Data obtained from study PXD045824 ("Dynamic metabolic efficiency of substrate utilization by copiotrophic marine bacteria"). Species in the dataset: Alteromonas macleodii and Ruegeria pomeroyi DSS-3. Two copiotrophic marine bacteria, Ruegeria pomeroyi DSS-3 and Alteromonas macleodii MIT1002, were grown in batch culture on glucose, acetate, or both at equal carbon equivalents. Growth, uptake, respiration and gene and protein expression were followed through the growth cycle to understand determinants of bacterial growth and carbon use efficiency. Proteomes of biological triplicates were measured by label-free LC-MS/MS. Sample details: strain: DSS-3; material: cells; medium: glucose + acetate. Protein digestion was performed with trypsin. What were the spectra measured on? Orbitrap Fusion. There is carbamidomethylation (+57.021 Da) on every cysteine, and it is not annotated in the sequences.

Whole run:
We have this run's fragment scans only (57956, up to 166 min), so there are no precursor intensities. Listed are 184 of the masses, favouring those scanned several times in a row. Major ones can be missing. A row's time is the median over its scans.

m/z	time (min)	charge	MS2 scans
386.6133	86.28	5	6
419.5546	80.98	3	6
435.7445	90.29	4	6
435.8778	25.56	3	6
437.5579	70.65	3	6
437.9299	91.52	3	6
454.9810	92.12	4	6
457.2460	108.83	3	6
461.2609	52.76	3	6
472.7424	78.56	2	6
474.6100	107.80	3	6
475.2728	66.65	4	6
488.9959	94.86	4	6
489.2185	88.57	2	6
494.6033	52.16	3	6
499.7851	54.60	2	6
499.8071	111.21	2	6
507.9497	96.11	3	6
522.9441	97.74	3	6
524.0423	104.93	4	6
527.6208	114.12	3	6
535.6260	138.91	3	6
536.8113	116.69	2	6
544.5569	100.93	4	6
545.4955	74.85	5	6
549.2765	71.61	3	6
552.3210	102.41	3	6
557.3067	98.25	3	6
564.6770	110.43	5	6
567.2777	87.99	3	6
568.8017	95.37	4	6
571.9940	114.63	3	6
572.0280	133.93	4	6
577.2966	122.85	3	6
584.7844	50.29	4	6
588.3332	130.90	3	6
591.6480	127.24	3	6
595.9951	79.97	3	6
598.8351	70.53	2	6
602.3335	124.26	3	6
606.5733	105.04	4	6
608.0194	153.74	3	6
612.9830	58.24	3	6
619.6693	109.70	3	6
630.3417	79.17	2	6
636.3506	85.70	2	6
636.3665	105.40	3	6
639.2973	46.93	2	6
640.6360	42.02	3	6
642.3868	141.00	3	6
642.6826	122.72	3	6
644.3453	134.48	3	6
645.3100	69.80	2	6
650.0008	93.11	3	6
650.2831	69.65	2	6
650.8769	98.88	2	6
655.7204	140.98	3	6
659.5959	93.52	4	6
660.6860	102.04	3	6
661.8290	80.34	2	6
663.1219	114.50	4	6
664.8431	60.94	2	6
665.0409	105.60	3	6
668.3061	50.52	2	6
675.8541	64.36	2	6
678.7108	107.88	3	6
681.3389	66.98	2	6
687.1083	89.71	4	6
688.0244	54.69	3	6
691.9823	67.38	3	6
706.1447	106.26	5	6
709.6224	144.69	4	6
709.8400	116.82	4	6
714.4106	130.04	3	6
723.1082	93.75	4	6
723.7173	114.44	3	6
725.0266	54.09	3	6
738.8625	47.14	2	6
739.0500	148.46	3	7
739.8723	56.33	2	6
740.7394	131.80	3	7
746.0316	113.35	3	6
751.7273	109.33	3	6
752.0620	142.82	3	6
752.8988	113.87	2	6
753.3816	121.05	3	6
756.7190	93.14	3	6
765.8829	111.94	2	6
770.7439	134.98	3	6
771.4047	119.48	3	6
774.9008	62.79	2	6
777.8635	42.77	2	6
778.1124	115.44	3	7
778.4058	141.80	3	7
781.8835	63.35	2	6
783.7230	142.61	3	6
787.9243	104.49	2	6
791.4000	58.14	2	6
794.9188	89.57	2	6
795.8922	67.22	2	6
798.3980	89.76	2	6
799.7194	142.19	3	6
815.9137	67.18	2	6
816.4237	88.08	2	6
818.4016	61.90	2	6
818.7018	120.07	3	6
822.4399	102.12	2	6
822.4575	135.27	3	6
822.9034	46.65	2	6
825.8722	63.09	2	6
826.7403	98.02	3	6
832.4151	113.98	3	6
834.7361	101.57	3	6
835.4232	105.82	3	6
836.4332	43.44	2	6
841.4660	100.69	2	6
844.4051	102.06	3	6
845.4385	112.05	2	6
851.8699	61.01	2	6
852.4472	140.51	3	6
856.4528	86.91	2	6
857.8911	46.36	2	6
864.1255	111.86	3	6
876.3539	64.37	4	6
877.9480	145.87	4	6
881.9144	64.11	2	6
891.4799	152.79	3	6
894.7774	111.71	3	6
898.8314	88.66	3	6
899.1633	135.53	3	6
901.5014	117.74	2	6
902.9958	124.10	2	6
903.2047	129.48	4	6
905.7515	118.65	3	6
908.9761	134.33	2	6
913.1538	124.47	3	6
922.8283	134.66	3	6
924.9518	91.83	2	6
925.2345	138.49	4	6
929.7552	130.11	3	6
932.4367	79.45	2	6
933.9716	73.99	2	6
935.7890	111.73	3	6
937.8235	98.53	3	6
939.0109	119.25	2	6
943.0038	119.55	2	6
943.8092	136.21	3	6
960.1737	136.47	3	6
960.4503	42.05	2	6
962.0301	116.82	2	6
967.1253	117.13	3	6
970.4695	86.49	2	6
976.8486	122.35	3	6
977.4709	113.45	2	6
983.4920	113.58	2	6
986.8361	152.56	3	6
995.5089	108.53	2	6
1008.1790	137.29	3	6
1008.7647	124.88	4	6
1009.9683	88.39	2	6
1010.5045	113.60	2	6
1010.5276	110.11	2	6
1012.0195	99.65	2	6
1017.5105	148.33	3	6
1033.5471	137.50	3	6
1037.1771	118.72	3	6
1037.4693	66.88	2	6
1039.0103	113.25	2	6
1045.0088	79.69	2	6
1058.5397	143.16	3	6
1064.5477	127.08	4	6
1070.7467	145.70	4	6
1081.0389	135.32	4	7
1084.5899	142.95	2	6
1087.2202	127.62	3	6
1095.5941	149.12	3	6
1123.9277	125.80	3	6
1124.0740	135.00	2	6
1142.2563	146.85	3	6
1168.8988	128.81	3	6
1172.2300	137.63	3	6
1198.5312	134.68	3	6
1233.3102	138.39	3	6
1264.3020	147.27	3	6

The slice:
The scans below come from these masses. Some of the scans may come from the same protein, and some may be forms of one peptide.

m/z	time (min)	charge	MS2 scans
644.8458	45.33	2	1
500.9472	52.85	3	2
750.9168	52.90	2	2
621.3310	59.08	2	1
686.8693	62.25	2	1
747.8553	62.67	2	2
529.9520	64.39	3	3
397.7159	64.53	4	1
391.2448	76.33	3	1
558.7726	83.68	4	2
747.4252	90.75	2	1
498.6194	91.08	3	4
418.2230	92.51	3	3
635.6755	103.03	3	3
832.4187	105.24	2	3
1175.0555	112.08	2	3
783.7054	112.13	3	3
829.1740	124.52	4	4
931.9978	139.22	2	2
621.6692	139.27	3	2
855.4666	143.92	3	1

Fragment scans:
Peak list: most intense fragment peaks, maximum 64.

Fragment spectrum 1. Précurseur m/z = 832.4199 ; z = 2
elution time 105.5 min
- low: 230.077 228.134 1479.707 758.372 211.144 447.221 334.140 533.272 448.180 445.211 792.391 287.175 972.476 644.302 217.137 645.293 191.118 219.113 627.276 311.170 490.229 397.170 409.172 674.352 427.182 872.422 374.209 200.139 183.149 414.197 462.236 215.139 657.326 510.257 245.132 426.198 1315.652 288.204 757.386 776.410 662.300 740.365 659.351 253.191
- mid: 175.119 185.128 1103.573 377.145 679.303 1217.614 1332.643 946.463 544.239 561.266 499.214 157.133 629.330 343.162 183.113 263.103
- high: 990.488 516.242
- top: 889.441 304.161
Leading candidate: IAFDNLTPLYPDER, probability 99%
Source protein: Transcription termination factor Rho (rho, Q5LLM8)
Matched peaks: y(7)+ (889.441), y(2)+ (304.161), y(8)+ (990.488), y(4)+ (516.242), y(1)+ (175.119), b(2)+ (185.128), y(9)+ (1103.573), int(FDN) (377.145), y(5)+ (679.303), y(10)+ (1217.614), y(11)+ (1332.643), b(5)-NH3+ (544.239), b(5)+ (561.266), y(4)-NH3+ (499.214), a(2)+ (157.133), int(DNL) (343.162), int(FD) (263.103), int(DN) (230.077), int(NL) (228.134), y(12)+ (1479.707), b(7)-NH3+ (758.372), int(PL) (211.144), b(4)+ (447.221), int(AFD) (334.140), a(5)+ (533.272), int(AFDN) (448.180), y(6)+ (792.391), y(8)-H2O+ (972.476), int(AF-CO) (191.118), int(AF) (219.113), int(FDNL) (490.229), b(6)+ (674.352), y(7)-NH3+ (872.422), int(PLY) (374.209), int(NL-CO) (200.139), int(PL-CO) (183.149), int(LT) (215.139), b(6)-NH3+ (657.326), b(7)-H2O+ (757.386), y(12)++ (740.365)

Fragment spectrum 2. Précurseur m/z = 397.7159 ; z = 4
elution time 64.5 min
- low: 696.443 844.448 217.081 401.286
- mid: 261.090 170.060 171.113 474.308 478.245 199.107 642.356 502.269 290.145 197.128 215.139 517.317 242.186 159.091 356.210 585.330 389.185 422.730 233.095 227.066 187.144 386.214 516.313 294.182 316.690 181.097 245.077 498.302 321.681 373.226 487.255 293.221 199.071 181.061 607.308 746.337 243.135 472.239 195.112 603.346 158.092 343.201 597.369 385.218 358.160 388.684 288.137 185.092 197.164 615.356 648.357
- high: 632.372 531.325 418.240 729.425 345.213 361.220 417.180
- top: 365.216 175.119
Leading candidate: LKMEIEDPTIKDR, probability 99%
Source protein: Transcription termination factor Rho (rho, Q5LLM8)
Matched peaks: y(6)++ (365.216), y(1)+ (175.119), y(5)+ (632.372), y(4)+ (531.325), y(3)+ (418.240), y(6)+ (729.425), int(ME) (261.090), int(PT-CO) (171.113), y(8)-H2O++ (478.245), int(PT) (199.107), b(4)+ (502.269), y(2)+ (290.145), int(TI-H2O) (197.128), int(TI) (215.139), b(2)+ (242.186), y(6)-H2O++ (356.210), int(KME) (389.185), y(7)++ (422.730), int(ME-CO) (233.095), int(ED-H2O) (227.066), int(TI-CO) (187.144), y(5)++ (316.690), int(PT-H2O) (181.097), int(ED) (245.077), b(3)+ (373.226), y(8)++ (487.255), int(EI) (243.135), y(1)-NH3+ (158.092), int(IED) (358.160), b(5)+ (615.356), y(7)+ (844.448), int(ED-CO) (217.081)

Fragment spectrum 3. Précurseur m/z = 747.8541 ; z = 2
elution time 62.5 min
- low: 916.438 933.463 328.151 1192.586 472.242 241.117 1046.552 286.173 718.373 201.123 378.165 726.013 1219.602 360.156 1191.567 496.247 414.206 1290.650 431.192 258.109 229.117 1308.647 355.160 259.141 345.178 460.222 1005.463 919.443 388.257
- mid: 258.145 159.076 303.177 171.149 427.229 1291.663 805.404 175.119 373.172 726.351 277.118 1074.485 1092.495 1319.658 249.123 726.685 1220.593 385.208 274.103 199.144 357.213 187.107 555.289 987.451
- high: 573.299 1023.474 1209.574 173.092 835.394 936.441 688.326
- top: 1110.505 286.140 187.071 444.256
Leading candidate: GEVVSSTFDEPATR, probability 99%
Source protein: Transcription termination factor Rho (rho, Q5LLM8)
Matched peaks: y(10)+ (1110.505), b(3)+ (286.140), b(2)+ (187.071), y(4)+ (444.256), y(5)+ (573.299), y(9)+ (1023.474), y(11)+ (1209.574), int(AT) (173.092), y(7)+ (835.394), y(8)+ (936.441), y(6)+ (688.326), a(3)+ (258.145), a(2)+ (159.076), int(VV-CO) (171.149), y(4)-NH3+ (427.229), y(1)+ (175.119), y(10)-H2O+ (1092.495), int(TF) (249.123), b(4)+ (385.208), int(VV) (199.144), a(4)+ (357.213), int(VS) (187.107), y(5)-H2O+ (555.289), b(5)+ (472.242), int(VVS) (286.173), int(EV-CO) (201.123), y(11)-H2O+ (1191.567), int(EV) (229.117), y(12)+ (1308.647), y(2)-NH3+ (259.141), y(9)-H2O+ (1005.463)
Probable second peptide in the scan: FETALQSGSADAVAK [z=2] - b(2)+ (277.118), b(3)+ (378.165), y(4)+ (388.257), y(8)+ (718.373), y(9)+ (805.404), y(10)+ (933.463), y(11)+ (1046.552)

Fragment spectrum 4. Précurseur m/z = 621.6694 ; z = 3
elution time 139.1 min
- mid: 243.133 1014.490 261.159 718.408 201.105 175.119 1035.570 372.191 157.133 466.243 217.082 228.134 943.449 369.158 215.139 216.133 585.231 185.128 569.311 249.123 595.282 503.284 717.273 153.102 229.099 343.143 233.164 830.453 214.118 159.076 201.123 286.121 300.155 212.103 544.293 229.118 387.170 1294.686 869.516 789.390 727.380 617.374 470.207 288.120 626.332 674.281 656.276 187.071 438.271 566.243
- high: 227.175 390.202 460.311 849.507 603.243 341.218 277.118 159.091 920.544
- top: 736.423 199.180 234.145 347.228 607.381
Leading candidate: ILNPMGTTDAIEFLLSK, probability 99%
Source protein: Transcription termination factor Rho (rho, Q5LLM8)
Matched peaks: y(6)+ (736.423), a(2)+ (199.180), y(2)+ (234.145), y(3)+ (347.228), y(5)+ (607.381), b(2)+ (227.175), int(IEF) (390.202), y(4)+ (460.311), y(7)+ (849.507), int(PMGTTD) (603.243), b(3)+ (341.218), int(EF) (277.118), y(8)+ (920.544), int(IE) (243.133), b(10)+ (1014.490), int(FL) (261.159), y(6)-H2O+ (718.408), int(PM-CO) (201.105), y(9)+ (1035.570), int(IEF-H2O) (372.191), int(AI-CO) (157.133), int(TD) (217.082), int(LN) (228.134), b(9)+ (943.449), int(IE-CO) (215.139), y(2)-H2O+ (216.133), int(AI) (185.128), b(5)+ (569.311), int(EF-CO) (249.123), int(IEFL) (503.284), int(PM) (229.099), int(NPM) (343.143), int(FL-CO) (233.164), int(GT) (159.076), int(LS) (201.123), int(PMG) (286.121), int(DAI) (300.155), int(NP) (212.103), int(PMGT) (387.170), y(12)+ (1294.686), b(7)+ (727.380), int(TDA) (288.120), b(6)+ (626.332), int(DA) (187.071), b(4)+ (438.271)

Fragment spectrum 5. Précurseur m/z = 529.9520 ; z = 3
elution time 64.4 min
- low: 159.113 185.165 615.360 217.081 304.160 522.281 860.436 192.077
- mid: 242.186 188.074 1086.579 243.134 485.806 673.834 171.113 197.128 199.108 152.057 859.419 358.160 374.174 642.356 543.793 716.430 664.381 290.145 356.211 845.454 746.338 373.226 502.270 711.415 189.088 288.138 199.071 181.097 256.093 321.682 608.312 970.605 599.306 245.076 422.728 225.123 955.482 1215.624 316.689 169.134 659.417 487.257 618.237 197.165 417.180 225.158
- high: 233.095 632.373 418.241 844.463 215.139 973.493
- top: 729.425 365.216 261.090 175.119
The same neutral mass as scan 2, at another charge and at about the same time. Shared peaks include scan 2's y(1)+, y(2)+, y(3)+, y(5)+, y(5)++, y(6)+, y(6)++ and y(7)++.
Leading candidate: LKMEIEDPTIKDR, probability 99%
Source protein: Transcription termination factor Rho (rho, Q5LLM8)
Matched peaks: y(6)+ (729.425), y(6)++ (365.216), int(ME) (261.090), y(1)+ (175.119), int(ME-CO) (233.095), y(5)+ (632.373), y(3)+ (418.241), int(TI) (215.139), y(8)+ (973.493), b(2)+ (242.186), y(9)+ (1086.579), int(EI) (243.134), y(11)++ (673.834), int(PT-CO) (171.113), int(TI-H2O) (197.128), int(PT) (199.108), b(7)+ (859.419), int(IED) (358.160), int(MEI) (374.174), y(9)++ (543.793), y(2)+ (290.145), y(6)-H2O++ (356.211), b(3)+ (373.226), b(4)+ (502.270), y(6)-H2O+ (711.415), int(PT-H2O) (181.097), y(10)++ (608.312), y(10)-H2O++ (599.306), int(ED) (245.076), y(7)++ (422.728), int(EI-H2O) (225.123), y(8)-H2O+ (955.482), y(10)+ (1215.624), y(5)++ (316.689), b(2)-NH3+ (225.158), int(ED-CO) (217.081)

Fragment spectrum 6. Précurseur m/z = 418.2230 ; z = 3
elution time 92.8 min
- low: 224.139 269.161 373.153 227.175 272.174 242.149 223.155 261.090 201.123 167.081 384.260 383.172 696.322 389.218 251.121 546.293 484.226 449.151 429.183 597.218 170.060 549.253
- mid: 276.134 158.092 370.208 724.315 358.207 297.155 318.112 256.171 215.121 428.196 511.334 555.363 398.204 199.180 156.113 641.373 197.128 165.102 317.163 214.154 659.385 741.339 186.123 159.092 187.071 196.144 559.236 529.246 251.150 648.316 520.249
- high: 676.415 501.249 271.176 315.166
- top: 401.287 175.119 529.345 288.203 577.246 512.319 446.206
Leading candidate: KGEMMFQILR, probability 99%
Source protein: Transcription termination factor Rho (rho, Q5LLM8)
Matched peaks: y(3)+ (401.287), y(1)+ (175.119), y(4)+ (529.345), y(2)+ (288.203), b(5)+ (577.246), y(4)-NH3+ (512.319), b(4)+ (446.206), y(5)+ (676.415), y(2)-NH3+ (271.176), b(3)+ (315.166), int(FQ) (276.134), y(1)-NH3+ (158.092), b(6)+ (724.315), b(3)-H2O+ (297.155), int(GEM) (318.112), b(4)-H2O+ (428.196), y(4)-H2O+ (511.334), int(IL-CO) (199.180), int(QI-CO) (214.154), y(5)-NH3+ (659.385), b(2)+ (186.123), int(GE) (187.071), b(5)-H2O+ (559.236), int(IL) (227.175), int(QI) (242.149), int(EM) (261.090), y(3)-NH3+ (384.260), a(6)+ (696.322), int(FQI) (389.218), int(GEMM) (449.151), b(4)-NH3+ (429.183), a(5)+ (549.253)

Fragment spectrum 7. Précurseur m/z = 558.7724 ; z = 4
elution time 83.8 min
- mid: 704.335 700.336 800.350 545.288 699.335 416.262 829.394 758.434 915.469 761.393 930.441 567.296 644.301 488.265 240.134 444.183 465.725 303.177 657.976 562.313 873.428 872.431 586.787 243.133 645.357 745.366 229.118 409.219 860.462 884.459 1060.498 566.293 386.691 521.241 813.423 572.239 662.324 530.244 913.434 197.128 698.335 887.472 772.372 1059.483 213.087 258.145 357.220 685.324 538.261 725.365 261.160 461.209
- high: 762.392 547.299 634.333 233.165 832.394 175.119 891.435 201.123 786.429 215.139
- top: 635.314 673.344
Leading candidate: FLGRDDQIDLETGHPEFSR, probability 99%
Source protein: RNA pyrophosphohydrolase (rppH, Q5LMH8)
Matched peaks: y(5)+ (635.314), a(2)+ (233.165), b(7)+ (832.394), y(1)+ (175.119), b(6)+ (704.335), y(7)+ (829.394), y(8)+ (930.441), y(11)++ (644.301), int(GRDD) (444.183), y(8)++ (465.725), y(17)+++ (657.976), y(10)++ (586.787), y(3)+ (409.219), b(9)+ (1060.498), y(6)++ (386.691), y(9)++ (530.244), y(6)+ (772.372), y(9)+ (1059.483), y(4)+ (538.261), b(2)+ (261.160)
Probable second peptide in the scan: RVTMGQLEQSMIQR [z=3] - y(2)+ (303.177), y(3)+ (416.262), b(4)+ (488.265), b(5)+ (545.288), y(4)+ (547.299), y(5)+ (634.333), b(6)+ (673.344), y(6)+ (762.392), b(7)+ (786.429), y(7)+ (891.435), b(8)+ (915.469)

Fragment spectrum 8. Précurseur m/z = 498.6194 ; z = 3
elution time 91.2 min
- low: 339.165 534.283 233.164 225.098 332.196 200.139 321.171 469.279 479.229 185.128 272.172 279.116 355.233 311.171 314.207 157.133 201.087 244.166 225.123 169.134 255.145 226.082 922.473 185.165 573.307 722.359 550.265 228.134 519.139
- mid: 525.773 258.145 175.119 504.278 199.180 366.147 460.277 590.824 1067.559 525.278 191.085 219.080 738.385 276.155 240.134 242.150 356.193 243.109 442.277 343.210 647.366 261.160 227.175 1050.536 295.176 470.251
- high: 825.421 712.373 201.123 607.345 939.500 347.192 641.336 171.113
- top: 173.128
Leading candidate: TVILQNIAHSIER, probability 99%
Source protein: Transcription termination factor Rho (rho, Q5LLM8)
Matched peaks: a(2)+ (173.128), y(6)+ (712.373), b(2)+ (201.123), y(8)+ (939.500), y(5)+ (641.336), y(9)-NH3++ (525.773), y(1)+ (175.119), y(4)+ (504.278), int(IL-CO) (199.180), y(10)++ (590.824), y(9)+ (1067.559), y(9)-H2O++ (525.278), int(LQ) (242.150), int(LQN) (356.193), int(QN) (243.109), y(11)++ (647.366), int(IL) (227.175), y(9)-NH3+ (1050.536), y(8)++ (470.251), y(9)++ (534.283), int(HS) (225.098), int(NI-CO) (200.139), y(5)++ (321.171), int(ILQN) (469.279), int(IA) (185.128), int(ILQ) (355.233), b(3)+ (314.207), int(IA-CO) (157.133), y(8)-NH3+ (922.473), int(NI) (228.134)

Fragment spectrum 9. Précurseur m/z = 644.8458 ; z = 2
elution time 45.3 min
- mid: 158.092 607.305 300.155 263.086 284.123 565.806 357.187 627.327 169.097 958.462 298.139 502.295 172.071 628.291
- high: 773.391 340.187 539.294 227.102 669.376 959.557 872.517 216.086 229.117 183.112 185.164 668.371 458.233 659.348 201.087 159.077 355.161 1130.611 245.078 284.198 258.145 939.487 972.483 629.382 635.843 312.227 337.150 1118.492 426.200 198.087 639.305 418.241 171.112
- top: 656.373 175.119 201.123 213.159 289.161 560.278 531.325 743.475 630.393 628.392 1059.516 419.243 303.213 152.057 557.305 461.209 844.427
Leading candidate: GTGNSELVLDRK, probability 50%; or GTGNSEIVLDRK, probability 50%
I/L variants: identical fragment masses.
Source protein: Transcription termination factor Rho (rho, Q5LLM8)
Matched peaks (best match): y(4)+ (531.325), y(6)+ (743.475), y(5)+ (630.393), y(2)+ (303.213), y(10)-NH3++ (557.305), y(8)+ (959.557), y(7)+ (872.517), b(2)+ (159.077), y(10)+ (1130.611), parent-H2O++ (635.843), b(3)-H2O+ (198.087), y(3)+ (418.241), y(10)++ (565.806)

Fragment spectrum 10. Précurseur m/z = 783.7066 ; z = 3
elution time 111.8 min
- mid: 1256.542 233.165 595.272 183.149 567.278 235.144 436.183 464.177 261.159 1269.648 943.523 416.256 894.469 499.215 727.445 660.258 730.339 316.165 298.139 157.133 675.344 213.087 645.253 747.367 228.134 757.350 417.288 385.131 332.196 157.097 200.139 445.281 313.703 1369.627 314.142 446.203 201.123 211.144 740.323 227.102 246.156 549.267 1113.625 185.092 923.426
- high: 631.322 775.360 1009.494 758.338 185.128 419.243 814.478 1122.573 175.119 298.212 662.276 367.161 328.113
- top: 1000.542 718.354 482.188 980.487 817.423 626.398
Leading candidate: SPEANYLPGPDDIYVSPDMIR, probability 99%
Source protein: Transcription termination factor Rho (rho, Q5LLM8)
Matched peaks: y(6)+ (718.354), b(5)-NH3+ (482.188), y(8)+ (980.487), y(7)+ (817.423), y(5)+ (631.322), b(7)+ (775.360), y(18)-H2O++ (1009.494), b(7)-NH3+ (758.338), y(3)+ (419.243), y(1)+ (175.119), b(6)+ (662.276), b(4)-H2O+ (367.161), int(PDD) (328.113), b(12)+ (1256.542), int(PGPDDI) (595.272), int(LP-CO) (183.149), b(5)+ (499.215), y(5)++ (316.165), int(PEA) (298.139), int(PD) (213.087), b(6)-NH3+ (645.253), a(7)+ (747.367), b(7)-H2O+ (757.350), a(2)+ (157.097), b(13)+ (1369.627), int(LP) (211.144), int(PE) (227.102), b(2)+ (185.092)
Probable second peptide in the scan: VGGNYGEVFAQNIGESTPIGLAR [z=3] - y(2)+ (246.156), y(6)+ (626.398), y(7)+ (727.445), y(8)+ (814.478), b(9)+ (923.426), y(9)+ (943.523), y(10)+ (1000.542), y(11)+ (1113.625)

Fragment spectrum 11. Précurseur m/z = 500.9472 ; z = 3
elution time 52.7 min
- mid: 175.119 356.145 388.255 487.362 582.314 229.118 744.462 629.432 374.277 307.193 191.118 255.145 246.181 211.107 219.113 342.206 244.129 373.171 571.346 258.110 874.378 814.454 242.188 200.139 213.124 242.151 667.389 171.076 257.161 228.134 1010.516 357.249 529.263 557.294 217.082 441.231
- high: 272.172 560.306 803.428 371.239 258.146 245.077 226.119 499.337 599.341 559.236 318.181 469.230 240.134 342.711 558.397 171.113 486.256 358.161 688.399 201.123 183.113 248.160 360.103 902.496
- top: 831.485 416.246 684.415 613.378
Leading candidate: KEDLLVDKGDLQK, probability 99%
Source protein: Transcription termination factor Rho (rho, Q5LLM8)
Matched peaks: y(5)+ (560.306), y(7)+ (803.428), b(2)+ (258.146), b(5)+ (599.341), b(4)-NH3+ (469.230), b(2)-H2O+ (240.134), b(4)+ (486.256), int(EDL) (358.161), y(6)+ (688.399), y(8)+ (902.496), b(3)-NH3+ (356.145), y(3)+ (388.255), b(5)-NH3+ (582.314), b(3)+ (373.171), a(5)+ (571.346), y(2)-H2O+ (257.161), b(10)++ (557.294)
Probable second peptide in the scan: GIFANKVPR [z=2] - b(2)+ (171.113), y(1)+ (175.119), y(2)+ (272.172), b(3)+ (318.181), y(3)+ (371.239), y(4)+ (499.337), y(5)+ (613.378), y(6)+ (684.415), y(7)+ (831.485)

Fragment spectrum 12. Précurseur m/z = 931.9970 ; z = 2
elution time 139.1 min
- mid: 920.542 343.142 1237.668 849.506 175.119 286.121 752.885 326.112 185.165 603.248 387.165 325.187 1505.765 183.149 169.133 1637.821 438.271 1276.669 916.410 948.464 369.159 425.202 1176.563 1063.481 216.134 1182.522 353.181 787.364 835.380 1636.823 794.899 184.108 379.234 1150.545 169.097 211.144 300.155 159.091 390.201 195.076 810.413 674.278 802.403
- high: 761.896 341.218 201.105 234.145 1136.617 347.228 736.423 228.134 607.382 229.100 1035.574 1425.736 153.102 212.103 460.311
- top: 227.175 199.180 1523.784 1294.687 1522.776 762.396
The same neutral mass as scan 4, at another charge and at about the same time. Shared peaks include scan 4's y(3)+, y(4)+, y(5)+, y(6)+, y(7)+, y(8)+, y(9)+ and y(12)+.
Leading candidate: ILNPMGTTDAIEFLLSK, probability 99%
Source protein: Transcription termination factor Rho (rho, Q5LLM8)
Matched peaks: b(2)+ (227.175), a(2)+ (199.180), y(14)+ isotope (1523.784), y(12)+ (1294.687), y(14)+ (1522.776), y(14)++ isotope (762.396), y(14)++ (761.896), b(3)+ (341.218), int(PM-CO) (201.105), y(2)+ (234.145), y(10)+ (1136.617), y(3)+ (347.228), y(6)+ (736.423), int(LN) (228.134), y(5)+ (607.382), int(PM) (229.100), y(9)+ (1035.574), y(13)+ (1425.736), int(NP) (212.103), y(4)+ (460.311), y(8)+ (920.542), int(NPM) (343.142), y(11)+ (1237.668), y(7)+ (849.506), int(PMG) (286.121), y(14)-H2O++ (752.885), int(PMGTTD) (603.248), int(LNP) (325.187), y(14)-NH3+ (1505.765), y(15)+ isotope (1637.821), b(4)+ (438.271), y(12)-H2O+ (1276.669), y(2)-H2O+ (216.134), y(15)+ (1636.823), int(NP-CO) (184.108), int(DAI) (300.155), int(IEF) (390.201), b(8)-H2O+ (810.413)

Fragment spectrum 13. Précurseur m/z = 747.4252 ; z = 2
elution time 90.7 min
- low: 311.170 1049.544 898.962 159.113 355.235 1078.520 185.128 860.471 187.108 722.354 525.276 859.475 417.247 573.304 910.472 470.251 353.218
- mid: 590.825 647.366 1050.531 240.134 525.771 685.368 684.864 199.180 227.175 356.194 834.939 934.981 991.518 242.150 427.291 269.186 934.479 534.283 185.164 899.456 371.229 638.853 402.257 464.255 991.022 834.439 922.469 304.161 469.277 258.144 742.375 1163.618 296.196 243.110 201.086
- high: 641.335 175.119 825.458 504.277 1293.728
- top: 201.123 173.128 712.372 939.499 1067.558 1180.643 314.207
Same neutral mass as scan 8, in a different charge state and at about the same time. Recurring here: scan 8's y(5)+, y(6)+, y(8)+, y(8)++, y(9)+, y(9)++, y(10)++ and y(11)++.
Leading candidate: TVILQNIAHSIER, probability 99%
Source protein: Transcription termination factor Rho (rho, Q5LLM8)
Matched peaks: b(2)+ (201.123), a(2)+ (173.128), y(6)+ (712.372), y(8)+ (939.499), y(9)+ (1067.558), y(10)+ (1180.643), b(3)+ (314.207), y(5)+ (641.335), y(1)+ (175.119), y(7)+ (825.458), y(4)+ (504.277), y(11)+ (1293.728), y(10)++ (590.825), y(11)++ (647.366), y(9)-NH3+ (1050.531), y(9)-NH3++ (525.771), int(IL-CO) (199.180), int(IL) (227.175), int(LQN) (356.194), int(LQ) (242.150), b(4)+ (427.291), y(9)++ (534.283), y(11)-NH3++ (638.853), y(8)-NH3+ (922.469), y(2)+ (304.161), int(ILQN) (469.277), y(10)-NH3+ (1163.618), b(3)-H2O+ (296.196), int(QN) (243.110), y(9)-H2O+ (1049.544), int(ILQ) (355.235), int(IA) (185.128), y(9)-H2O++ (525.276), y(3)+ (417.247), y(8)++ (470.251)

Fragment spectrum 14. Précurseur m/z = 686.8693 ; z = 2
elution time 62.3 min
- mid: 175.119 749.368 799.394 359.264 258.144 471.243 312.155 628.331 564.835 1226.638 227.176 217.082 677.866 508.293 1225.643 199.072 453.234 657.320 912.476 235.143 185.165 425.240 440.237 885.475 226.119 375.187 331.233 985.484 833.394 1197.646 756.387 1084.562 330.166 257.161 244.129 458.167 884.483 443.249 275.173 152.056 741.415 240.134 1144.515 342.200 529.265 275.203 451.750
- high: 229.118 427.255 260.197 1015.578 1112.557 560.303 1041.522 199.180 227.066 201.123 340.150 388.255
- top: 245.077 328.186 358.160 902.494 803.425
Relative to scan 11, this peptide measures about 128.10 Da lighter. Recurring here: scan 11's y(3)+, y(5)+, y(7)+ and y(8)+. Moved by the same mass: scan 11's b(3)+ to 245.077 (b(2)+ here), b(4)+ to 358.160 (b(3)+ here), b(5)+ to 471.243 (b(4)+ here).
Leading candidate: EDLLVDKGDLQK, probability 99%
Source protein: Transcription termination factor Rho (rho, Q5LLM8)
Matched peaks: b(2)+ (245.077), int(LVD) (328.186), b(3)+ (358.160), y(8)+ (902.494), y(7)+ (803.425), int(DL) (229.118), y(9)+ (1015.578), y(5)+ (560.303), int(LL-CO) (199.180), b(2)-H2O+ (227.066), int(DL-CO) (201.123), b(3)-H2O+ (340.150), y(3)+ (388.255), y(2)-NH3+ (258.144), b(4)+ (471.243), y(10)++ (564.835), int(LL) (227.176), a(2)+ (217.082), parent-H2O++ (677.866), y(9)++ (508.293), b(4)-H2O+ (453.234), y(8)-NH3+ (885.475), b(9)+ (985.484), a(3)+ (330.166), y(2)-H2O+ (257.161), int(DK) (244.129), y(8)-H2O+ (884.483), a(4)+ (443.249), y(2)+ (275.173), int(DLL) (342.200), y(8)++ (451.750)
Probable second peptide in the scan: LAEREAELEALK [z=2] - y(2)+ (260.197), y(3)+ (331.233), b(7)+ (799.394), b(8)+ (912.476), b(9)+ (1041.522), b(10)+ (1112.557), b(11)+ (1225.643)

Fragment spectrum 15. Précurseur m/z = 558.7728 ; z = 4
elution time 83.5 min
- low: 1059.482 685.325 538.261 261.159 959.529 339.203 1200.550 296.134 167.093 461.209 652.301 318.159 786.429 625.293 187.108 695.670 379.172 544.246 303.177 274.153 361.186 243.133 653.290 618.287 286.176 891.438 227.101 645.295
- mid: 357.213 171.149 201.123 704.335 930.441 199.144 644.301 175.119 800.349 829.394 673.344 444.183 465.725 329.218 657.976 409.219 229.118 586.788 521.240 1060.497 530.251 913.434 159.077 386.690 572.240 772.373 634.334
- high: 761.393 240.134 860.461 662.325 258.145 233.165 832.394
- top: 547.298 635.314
Same precursor as scan 7 and at about the same time. Shared peaks include that scan's y(7)+, y(8)+, y(8)++, y(9)+, y(9)++, y(10)++, y(11)++ and y(17)+++.
Leading candidate: FLGRDDQIDLETGHPEFSR, probability 99%
Source protein: RNA pyrophosphohydrolase (rppH, Q5LMH8)
Matched peaks: y(5)+ (635.314), a(2)+ (233.165), b(7)+ (832.394), b(6)+ (704.335), y(8)+ (930.441), y(11)++ (644.301), y(1)+ (175.119), y(7)+ (829.394), int(GRDD) (444.183), y(8)++ (465.725), y(17)+++ (657.976), y(3)+ (409.219), y(10)++ (586.788), b(9)+ (1060.497), y(9)++ (530.251), y(6)++ (386.690), y(6)+ (772.373), y(9)+ (1059.482), y(4)+ (538.261), b(2)+ (261.159), int(TGH) (296.134), y(5)++ (318.159), y(18)+++ (695.670), y(5)-NH3+ (618.287)
Probable second peptide in the scan: RVTMGQLEQSMIQR [z=3] - y(2)+ (303.177), y(4)+ (547.298), y(5)+ (634.334), b(6)+ (673.344), b(7)+ (786.429), y(7)+ (891.438)

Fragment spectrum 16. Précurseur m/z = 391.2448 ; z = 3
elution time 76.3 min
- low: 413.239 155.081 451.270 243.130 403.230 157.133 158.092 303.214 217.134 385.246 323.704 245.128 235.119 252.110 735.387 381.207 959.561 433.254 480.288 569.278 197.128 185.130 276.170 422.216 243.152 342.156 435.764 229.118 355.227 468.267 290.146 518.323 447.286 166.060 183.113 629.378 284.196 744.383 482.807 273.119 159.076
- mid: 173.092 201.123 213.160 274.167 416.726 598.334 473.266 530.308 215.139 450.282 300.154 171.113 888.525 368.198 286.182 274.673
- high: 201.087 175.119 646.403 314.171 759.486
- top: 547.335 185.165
Leading candidate: LVAEIVPFKR, probability 99%
Source protein: RNA pyrophosphohydrolase (rppH, Q5LMH8)
Matched peaks: y(4)+ (547.335), a(2)+ (185.165), int(AE) (201.087), y(1)+ (175.119), y(5)+ (646.403), int(AEI) (314.171), y(6)+ (759.486), int(AE-CO) (173.092), b(2)+ (213.160), y(4)++ (274.167), y(4)-NH3+ (530.308), y(3)+ (450.282), int(VAE) (300.154), int(VA) (171.113), y(7)+ (888.525), b(4)+ (413.239), y(1)-NH3+ (158.092), y(2)+ (303.214), y(3)-NH3++ (217.134), a(4)+ (385.246), y(5)++ (323.704), int(PF) (245.128), y(8)+ (959.561), y(3)-NH3+ (433.254), y(8)++ (480.288), int(VP) (197.128), int(FK) (276.170), y(7)-H2O++ (435.764), y(5)-NH3+ (629.378), b(3)+ (284.196)

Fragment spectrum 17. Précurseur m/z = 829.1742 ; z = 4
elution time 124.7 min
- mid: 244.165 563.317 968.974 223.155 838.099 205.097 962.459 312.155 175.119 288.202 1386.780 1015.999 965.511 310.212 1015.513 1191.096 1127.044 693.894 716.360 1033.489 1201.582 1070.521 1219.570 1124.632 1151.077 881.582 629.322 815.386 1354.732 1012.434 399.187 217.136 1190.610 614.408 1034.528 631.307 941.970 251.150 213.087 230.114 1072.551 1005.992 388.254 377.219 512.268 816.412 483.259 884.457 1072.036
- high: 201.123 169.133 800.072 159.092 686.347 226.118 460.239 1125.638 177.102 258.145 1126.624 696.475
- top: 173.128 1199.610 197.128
Leading candidate: TVGFSDPVLPGTLFDEHDVRPAFLAEDQIK, probability 90%
Source protein: Isethionate TRAP transporter (iseK, Q5LQX4)
Matched peaks: a(2)+ (173.128), y(21)++ (1199.610), b(2)+ (201.123), y(21)+++ (800.072), y(6)-NH3+ (686.347), b(3)+ (258.145), int(DPV) (312.155), y(12)+ (1386.780), int(PVL) (310.212), y(17)++ (1015.513), y(21)-NH3++ (1191.096), y(12)++ (693.894), y(20)++ (1151.077), int(SDPV) (399.187), y(21)-H2O++ (1190.610), int(PGTLFD) (631.307), y(16)++ (941.970), y(3)+ (388.254), y(15)++ (884.457), y(18)++ (1072.036)

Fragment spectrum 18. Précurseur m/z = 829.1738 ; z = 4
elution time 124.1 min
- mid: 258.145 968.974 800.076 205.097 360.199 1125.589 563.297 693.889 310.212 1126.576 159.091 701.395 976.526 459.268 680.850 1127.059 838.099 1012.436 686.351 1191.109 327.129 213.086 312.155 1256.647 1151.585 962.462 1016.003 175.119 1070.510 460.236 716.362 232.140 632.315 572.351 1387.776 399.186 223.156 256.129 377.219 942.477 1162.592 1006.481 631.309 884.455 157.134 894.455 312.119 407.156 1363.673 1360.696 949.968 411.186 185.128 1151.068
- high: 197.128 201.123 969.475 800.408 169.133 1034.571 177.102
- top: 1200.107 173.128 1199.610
The same precursor as scan 17. The peaks in common include scan 17's b(2)+, b(3)+, y(12)++, y(15)++, y(20)++, y(21)++ and y(21)+++.
Leading candidate: TVGFSDPVLPGTLFDEHDVRPAFLAEDQIK, probability 90%
Source protein: Isethionate TRAP transporter (iseK, Q5LQX4)
Matched peaks: y(21)++ isotope (1200.107), a(2)+ (173.128), y(21)++ (1199.610), b(2)+ (201.123), y(21)+++ isotope (800.408), y(9)+ (1034.571), b(3)+ (258.145), y(21)+++ (800.076), y(12)++ (693.889), int(PVL) (310.212), y(21)-NH3++ (1191.109), int(DPV) (312.155), y(5)+ (632.315), int(SDPV) (399.186), int(PGT) (256.129), y(17)-H2O++ (1006.481), int(PGTLFD) (631.309), y(15)++ (884.455), int(GFSD) (407.156), y(20)++ (1151.068)

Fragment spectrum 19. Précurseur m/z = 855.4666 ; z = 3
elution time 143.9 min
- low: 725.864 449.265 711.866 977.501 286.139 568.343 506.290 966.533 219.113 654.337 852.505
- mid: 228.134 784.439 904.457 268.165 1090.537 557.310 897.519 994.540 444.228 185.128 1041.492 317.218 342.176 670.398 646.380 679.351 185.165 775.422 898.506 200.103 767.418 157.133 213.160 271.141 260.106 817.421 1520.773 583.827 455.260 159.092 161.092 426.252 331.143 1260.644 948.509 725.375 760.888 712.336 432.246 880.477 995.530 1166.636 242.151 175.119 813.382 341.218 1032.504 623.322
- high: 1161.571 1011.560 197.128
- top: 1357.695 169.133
Leading candidate: IAMQLLNLNPVPVAWEETLDGLK, probability 99%
Source protein: Isethionate TRAP transporter (iseK, Q5LQX4)
Matched peaks: y(12)+ (1357.695), int(PV-CO) (169.133), y(10)+ (1161.571), b(9)+ (1011.560), int(PV) (197.128), int(LN) (228.134), b(7)+ (784.439), y(8)+ (904.457), int(PVA) (268.165), y(9)+ (1090.537), b(5)+ (557.310), b(8)+ (897.519), b(9)-NH3+ (994.540), b(4)+ (444.228), b(2)+ (185.128), y(3)+ (317.218), int(NLN) (342.176), b(6)+ (670.398), y(6)+ (646.380), y(12)++ (679.351), y(7)+ (775.422), b(7)-NH3+ (767.418), a(2)+ (157.133), int(MQ) (260.106), int(LNLN) (455.260), W immonium (159.092), int(AMQ) (331.143), y(11)+ (1260.644), y(4)+ (432.246), y(18)-H2O++ (995.530), int(QL) (242.151), int(LLN) (341.218), int(LDG) (286.139)

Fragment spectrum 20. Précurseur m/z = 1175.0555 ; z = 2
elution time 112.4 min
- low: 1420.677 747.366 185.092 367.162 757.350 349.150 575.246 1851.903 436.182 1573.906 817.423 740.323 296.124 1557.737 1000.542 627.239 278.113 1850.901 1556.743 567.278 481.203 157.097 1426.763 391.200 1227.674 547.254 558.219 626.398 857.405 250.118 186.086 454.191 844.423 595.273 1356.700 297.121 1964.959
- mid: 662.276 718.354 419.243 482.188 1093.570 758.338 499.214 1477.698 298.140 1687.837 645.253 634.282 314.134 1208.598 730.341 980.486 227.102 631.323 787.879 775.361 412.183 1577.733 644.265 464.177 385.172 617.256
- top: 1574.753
The same neutral mass as scan 10, in a different charge state. Recurring here: scan 10's b(5)+, b(6)+, b(7)+, y(3)+, y(5)+, y(6)+, y(7)+ and y(8)+.
Leading candidate: SPEANYLPGPDDIYVSPDMIR, probability 99%
Source protein: Transcription termination factor Rho (rho, Q5LLM8)
Matched peaks: y(14)+ (1574.753), b(6)+ (662.276), y(6)+ (718.354), y(3)+ (419.243), b(5)-NH3+ (482.188), y(9)+ (1093.570), b(7)-NH3+ (758.338), b(5)+ (499.214), y(13)+ (1477.698), int(PEA) (298.140), y(15)+ (1687.837), b(6)-NH3+ (645.253), a(6)+ (634.282), b(3)+ (314.134), y(10)+ (1208.598), y(13)-H2O++ (730.341), y(8)+ (980.486), int(PE) (227.102), y(5)+ (631.323), y(14)++ (787.879), b(7)+ (775.361), int(PEAN) (412.183), b(6)-H2O+ (644.265), b(4)+ (385.172), y(12)+ (1420.677), a(7)+ (747.366), b(2)+ (185.092), b(4)-H2O+ (367.162), b(7)-H2O+ (757.350), int(ANY) (349.150), int(PEANY) (575.246), y(16)+ isotope (1851.903), y(7)+ (817.423), b(3)-H2O+ (296.124), y(14)-NH3+ (1557.737), int(NY) (278.113), y(16)+ (1850.901), y(14)-H2O+ (1556.743), b(5)-H2O+ (481.203), a(2)+ (157.097), int(NYL) (391.200), int(NY-CO) (250.118), int(AN) (186.086), y(15)++ (844.423), int(PGPDDI) (595.273)
Probable second peptide in the scan: VGGNYGEVFAQNIGESTPIGLAR [z=2] - y(6)+ (626.398), y(10)+ (1000.542), y(12)+ (1227.674), y(14)+ (1426.763)

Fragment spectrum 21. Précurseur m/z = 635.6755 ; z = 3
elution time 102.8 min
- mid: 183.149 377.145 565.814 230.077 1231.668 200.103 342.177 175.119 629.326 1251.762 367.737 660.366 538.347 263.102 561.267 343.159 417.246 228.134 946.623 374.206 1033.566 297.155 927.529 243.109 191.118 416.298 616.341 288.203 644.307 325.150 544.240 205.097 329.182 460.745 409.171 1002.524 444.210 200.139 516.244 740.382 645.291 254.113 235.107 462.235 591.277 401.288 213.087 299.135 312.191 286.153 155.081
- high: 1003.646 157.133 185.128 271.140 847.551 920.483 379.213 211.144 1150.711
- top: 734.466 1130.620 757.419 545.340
Against scan 1, this peptide measures about 241.18 Da heavier. Recurring here: that scan's b(2)+ and b(5)+. Shifted by that mass: scan 1's y(1)+ to 416.298 (y(3)+ here), y(2)+ to 545.340 (y(4)+ here), y(4)+ to 757.419 (y(6)+ here), y(5)+ to 920.483 (y(7)+ here), y(6)+ to 1033.566 (y(8)+ here).
Leading candidate: IAFDNLTPLYPDERLK, probability 99%
Source protein: Transcription termination factor Rho (rho, Q5LLM8)
Matched peaks: y(9)+ (1130.620), y(6)+ (757.419), y(4)+ (545.340), a(2)+ (157.133), b(2)+ (185.128), y(7)+ (920.483), y(6)++ (379.213), int(PL) (211.144), int(PL-CO) (183.149), int(FDN) (377.145), y(9)++ (565.814), int(DN) (230.077), y(10)+ (1231.668), y(5)+ (660.366), int(FD) (263.102), b(5)+ (561.267), int(DNL) (343.159), int(NL) (228.134), int(PLY) (374.206), y(8)+ (1033.566), y(3)+ (416.298), y(10)++ (616.341), b(5)-NH3+ (544.240), int(NLT) (329.182), y(7)++ (460.745), int(DNLT) (444.210), y(3)-NH3++ (200.139), int(FD-CO) (235.107), int(PD) (213.087), int(LTP) (312.191), int(ER) (286.153)
Probable second peptide in the scan: AAQAAGGQTFGVIPVHLLR [z=3] - y(1)+ (175.119), b(3)+ (271.140), y(2)+ (288.203), b(4)+ (342.177), y(3)+ (401.288), y(4)+ (538.347), y(6)+ (734.466), y(7)+ (847.551), y(8)+ (946.623), y(9)+ (1003.646), y(10)+ (1150.711), y(11)+ (1251.762)

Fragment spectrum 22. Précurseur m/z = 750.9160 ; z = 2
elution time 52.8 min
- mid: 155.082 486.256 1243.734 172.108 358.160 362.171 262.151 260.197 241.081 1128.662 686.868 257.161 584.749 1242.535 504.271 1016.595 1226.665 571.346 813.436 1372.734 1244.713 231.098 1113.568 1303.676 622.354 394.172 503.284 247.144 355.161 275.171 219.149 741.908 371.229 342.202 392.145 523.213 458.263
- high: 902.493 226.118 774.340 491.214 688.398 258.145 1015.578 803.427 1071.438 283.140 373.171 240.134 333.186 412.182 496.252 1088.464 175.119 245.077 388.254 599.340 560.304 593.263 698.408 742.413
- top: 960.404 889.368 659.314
Same neutral mass as scan 11, in a different charge state and at about the same time. The peaks in common include that scan's b(3)+, b(4)+, b(5)+, y(3)+, y(5)+, y(6)+, y(7)+ and y(8)+.
Leading candidate: KEDLLVDKGDLQK, probability 99%
Source protein: Transcription termination factor Rho (rho, Q5LLM8)
Matched peaks: y(8)+ (902.493), y(6)+ (688.398), b(2)+ (258.145), y(9)+ (1015.578), y(7)+ (803.427), b(3)+ (373.171), b(2)-H2O+ (240.134), y(3)+ (388.254), b(5)+ (599.340), y(5)+ (560.304), b(6)+ (698.408), b(4)+ (486.256), int(EDL) (358.160), y(10)+ (1128.662), y(12)++ (686.868), y(2)-H2O+ (257.161), b(11)+ (1226.665), a(5)+ (571.346), b(7)+ (813.436), y(12)+ (1372.734), b(10)+ (1113.568), y(11)++ (622.354), y(4)+ (503.284), b(3)-H2O+ (355.161), y(2)+ (275.171), parent-H2O++ (741.908), y(3)-NH3+ (371.229), int(DLL) (342.202), a(4)+ (458.263)
Probable second peptide in the scan: EEGPQADDYYASR [z=2] - y(1)+ (175.119), y(2)+ (262.151), y(3)+ (333.186), y(4)+ (496.252), y(5)+ (659.314), y(6)+ (774.340), y(7)+ (889.368), y(8)+ (960.404), y(9)+ (1088.464), y(11)+ (1242.535)

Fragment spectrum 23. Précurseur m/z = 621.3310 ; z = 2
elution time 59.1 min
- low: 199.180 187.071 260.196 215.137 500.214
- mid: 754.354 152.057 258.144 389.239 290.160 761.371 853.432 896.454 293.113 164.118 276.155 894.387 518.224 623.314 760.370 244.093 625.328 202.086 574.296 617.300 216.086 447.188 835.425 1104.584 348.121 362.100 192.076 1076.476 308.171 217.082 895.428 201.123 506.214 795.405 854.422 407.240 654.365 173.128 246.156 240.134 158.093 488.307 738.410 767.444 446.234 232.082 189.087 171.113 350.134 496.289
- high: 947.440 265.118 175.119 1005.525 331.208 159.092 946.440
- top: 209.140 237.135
Leading candidate: HVAVSEMVIEK, probability 99%
Source protein: Transcription termination factor Rho (rho, Q5LLM8)
Matched peaks: a(2)+ (209.140), b(2)+ (237.135), y(9)+ (1005.525), b(7)+ (754.354), y(2)-H2O+ (258.144), y(3)+ (389.239), b(3)-H2O+ (290.160), y(2)+ (276.155), b(6)+ (623.314), int(VSEM) (447.188), y(7)+ (835.425), int(SEM) (348.121), b(3)+ (308.171), b(4)+ (407.240), y(4)+ (488.307)

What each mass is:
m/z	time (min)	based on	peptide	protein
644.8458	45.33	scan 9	GTGNSELVLDRK (I or L uncertain)	rho
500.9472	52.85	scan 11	KEDLLVDKGDLQK	rho
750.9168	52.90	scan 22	KEDLLVDKGDLQK	rho
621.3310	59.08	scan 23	HVAVSEMVIEK	rho
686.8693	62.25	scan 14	EDLLVDKGDLQK	rho
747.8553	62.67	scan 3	GEVVSSTFDEPATR	rho
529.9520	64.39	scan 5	LKMEIEDPTIKDR	rho
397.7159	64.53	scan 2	LKMEIEDPTIKDR	rho
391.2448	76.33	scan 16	LVAEIVPFKR	rppH
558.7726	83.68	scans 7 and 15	FLGRDDQIDLETGHPEFSR	rppH
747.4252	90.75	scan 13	TVILQNIAHSIER	rho
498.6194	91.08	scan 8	TVILQNIAHSIER	rho
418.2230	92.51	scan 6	KGEMMFQILR	rho
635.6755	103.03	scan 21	IAFDNLTPLYPDERLK	rho
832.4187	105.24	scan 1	IAFDNLTPLYPDER	rho
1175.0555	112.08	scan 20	SPEANYLPGPDDIYVSPDMIR	rho
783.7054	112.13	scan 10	SPEANYLPGPDDIYVSPDMIR	rho
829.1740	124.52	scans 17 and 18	TVGFSDPVLPGTLFDEHDVRPAFLAEDQIK	iseK
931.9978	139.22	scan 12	ILNPMGTTDAIEFLLSK	rho
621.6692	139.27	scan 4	ILNPMGTTDAIEFLLSK	rho
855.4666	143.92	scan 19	IAMQLLNLNPVPVAWEETLDGLK	iseK

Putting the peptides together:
- Scans 1, 2, 3, 4, 5, 6, 8, 9, 10, 11, 12, 13, 14, 20, 21, 22 and 23: 12 peptides of Transcription termination factor Rho (rho, Q5LLM8). These scans cover residues 36-45, 72-92, 136-162, 190-202, 230-254, 342-353, 372-384 and 391-407 of its 423 residues.
- Scans 7, 15 and 16: 2 peptides of RNA pyrophosphohydrolase (rppH, Q5LMH8). These scans cover residues 110-128 and 137-146 of its 161 residues.
- Scans 17, 18 and 19: 2 peptides of Isethionate TRAP transporter (iseK, Q5LQX4). These scans cover residues 222-244 and 322-351 of its 410 residues.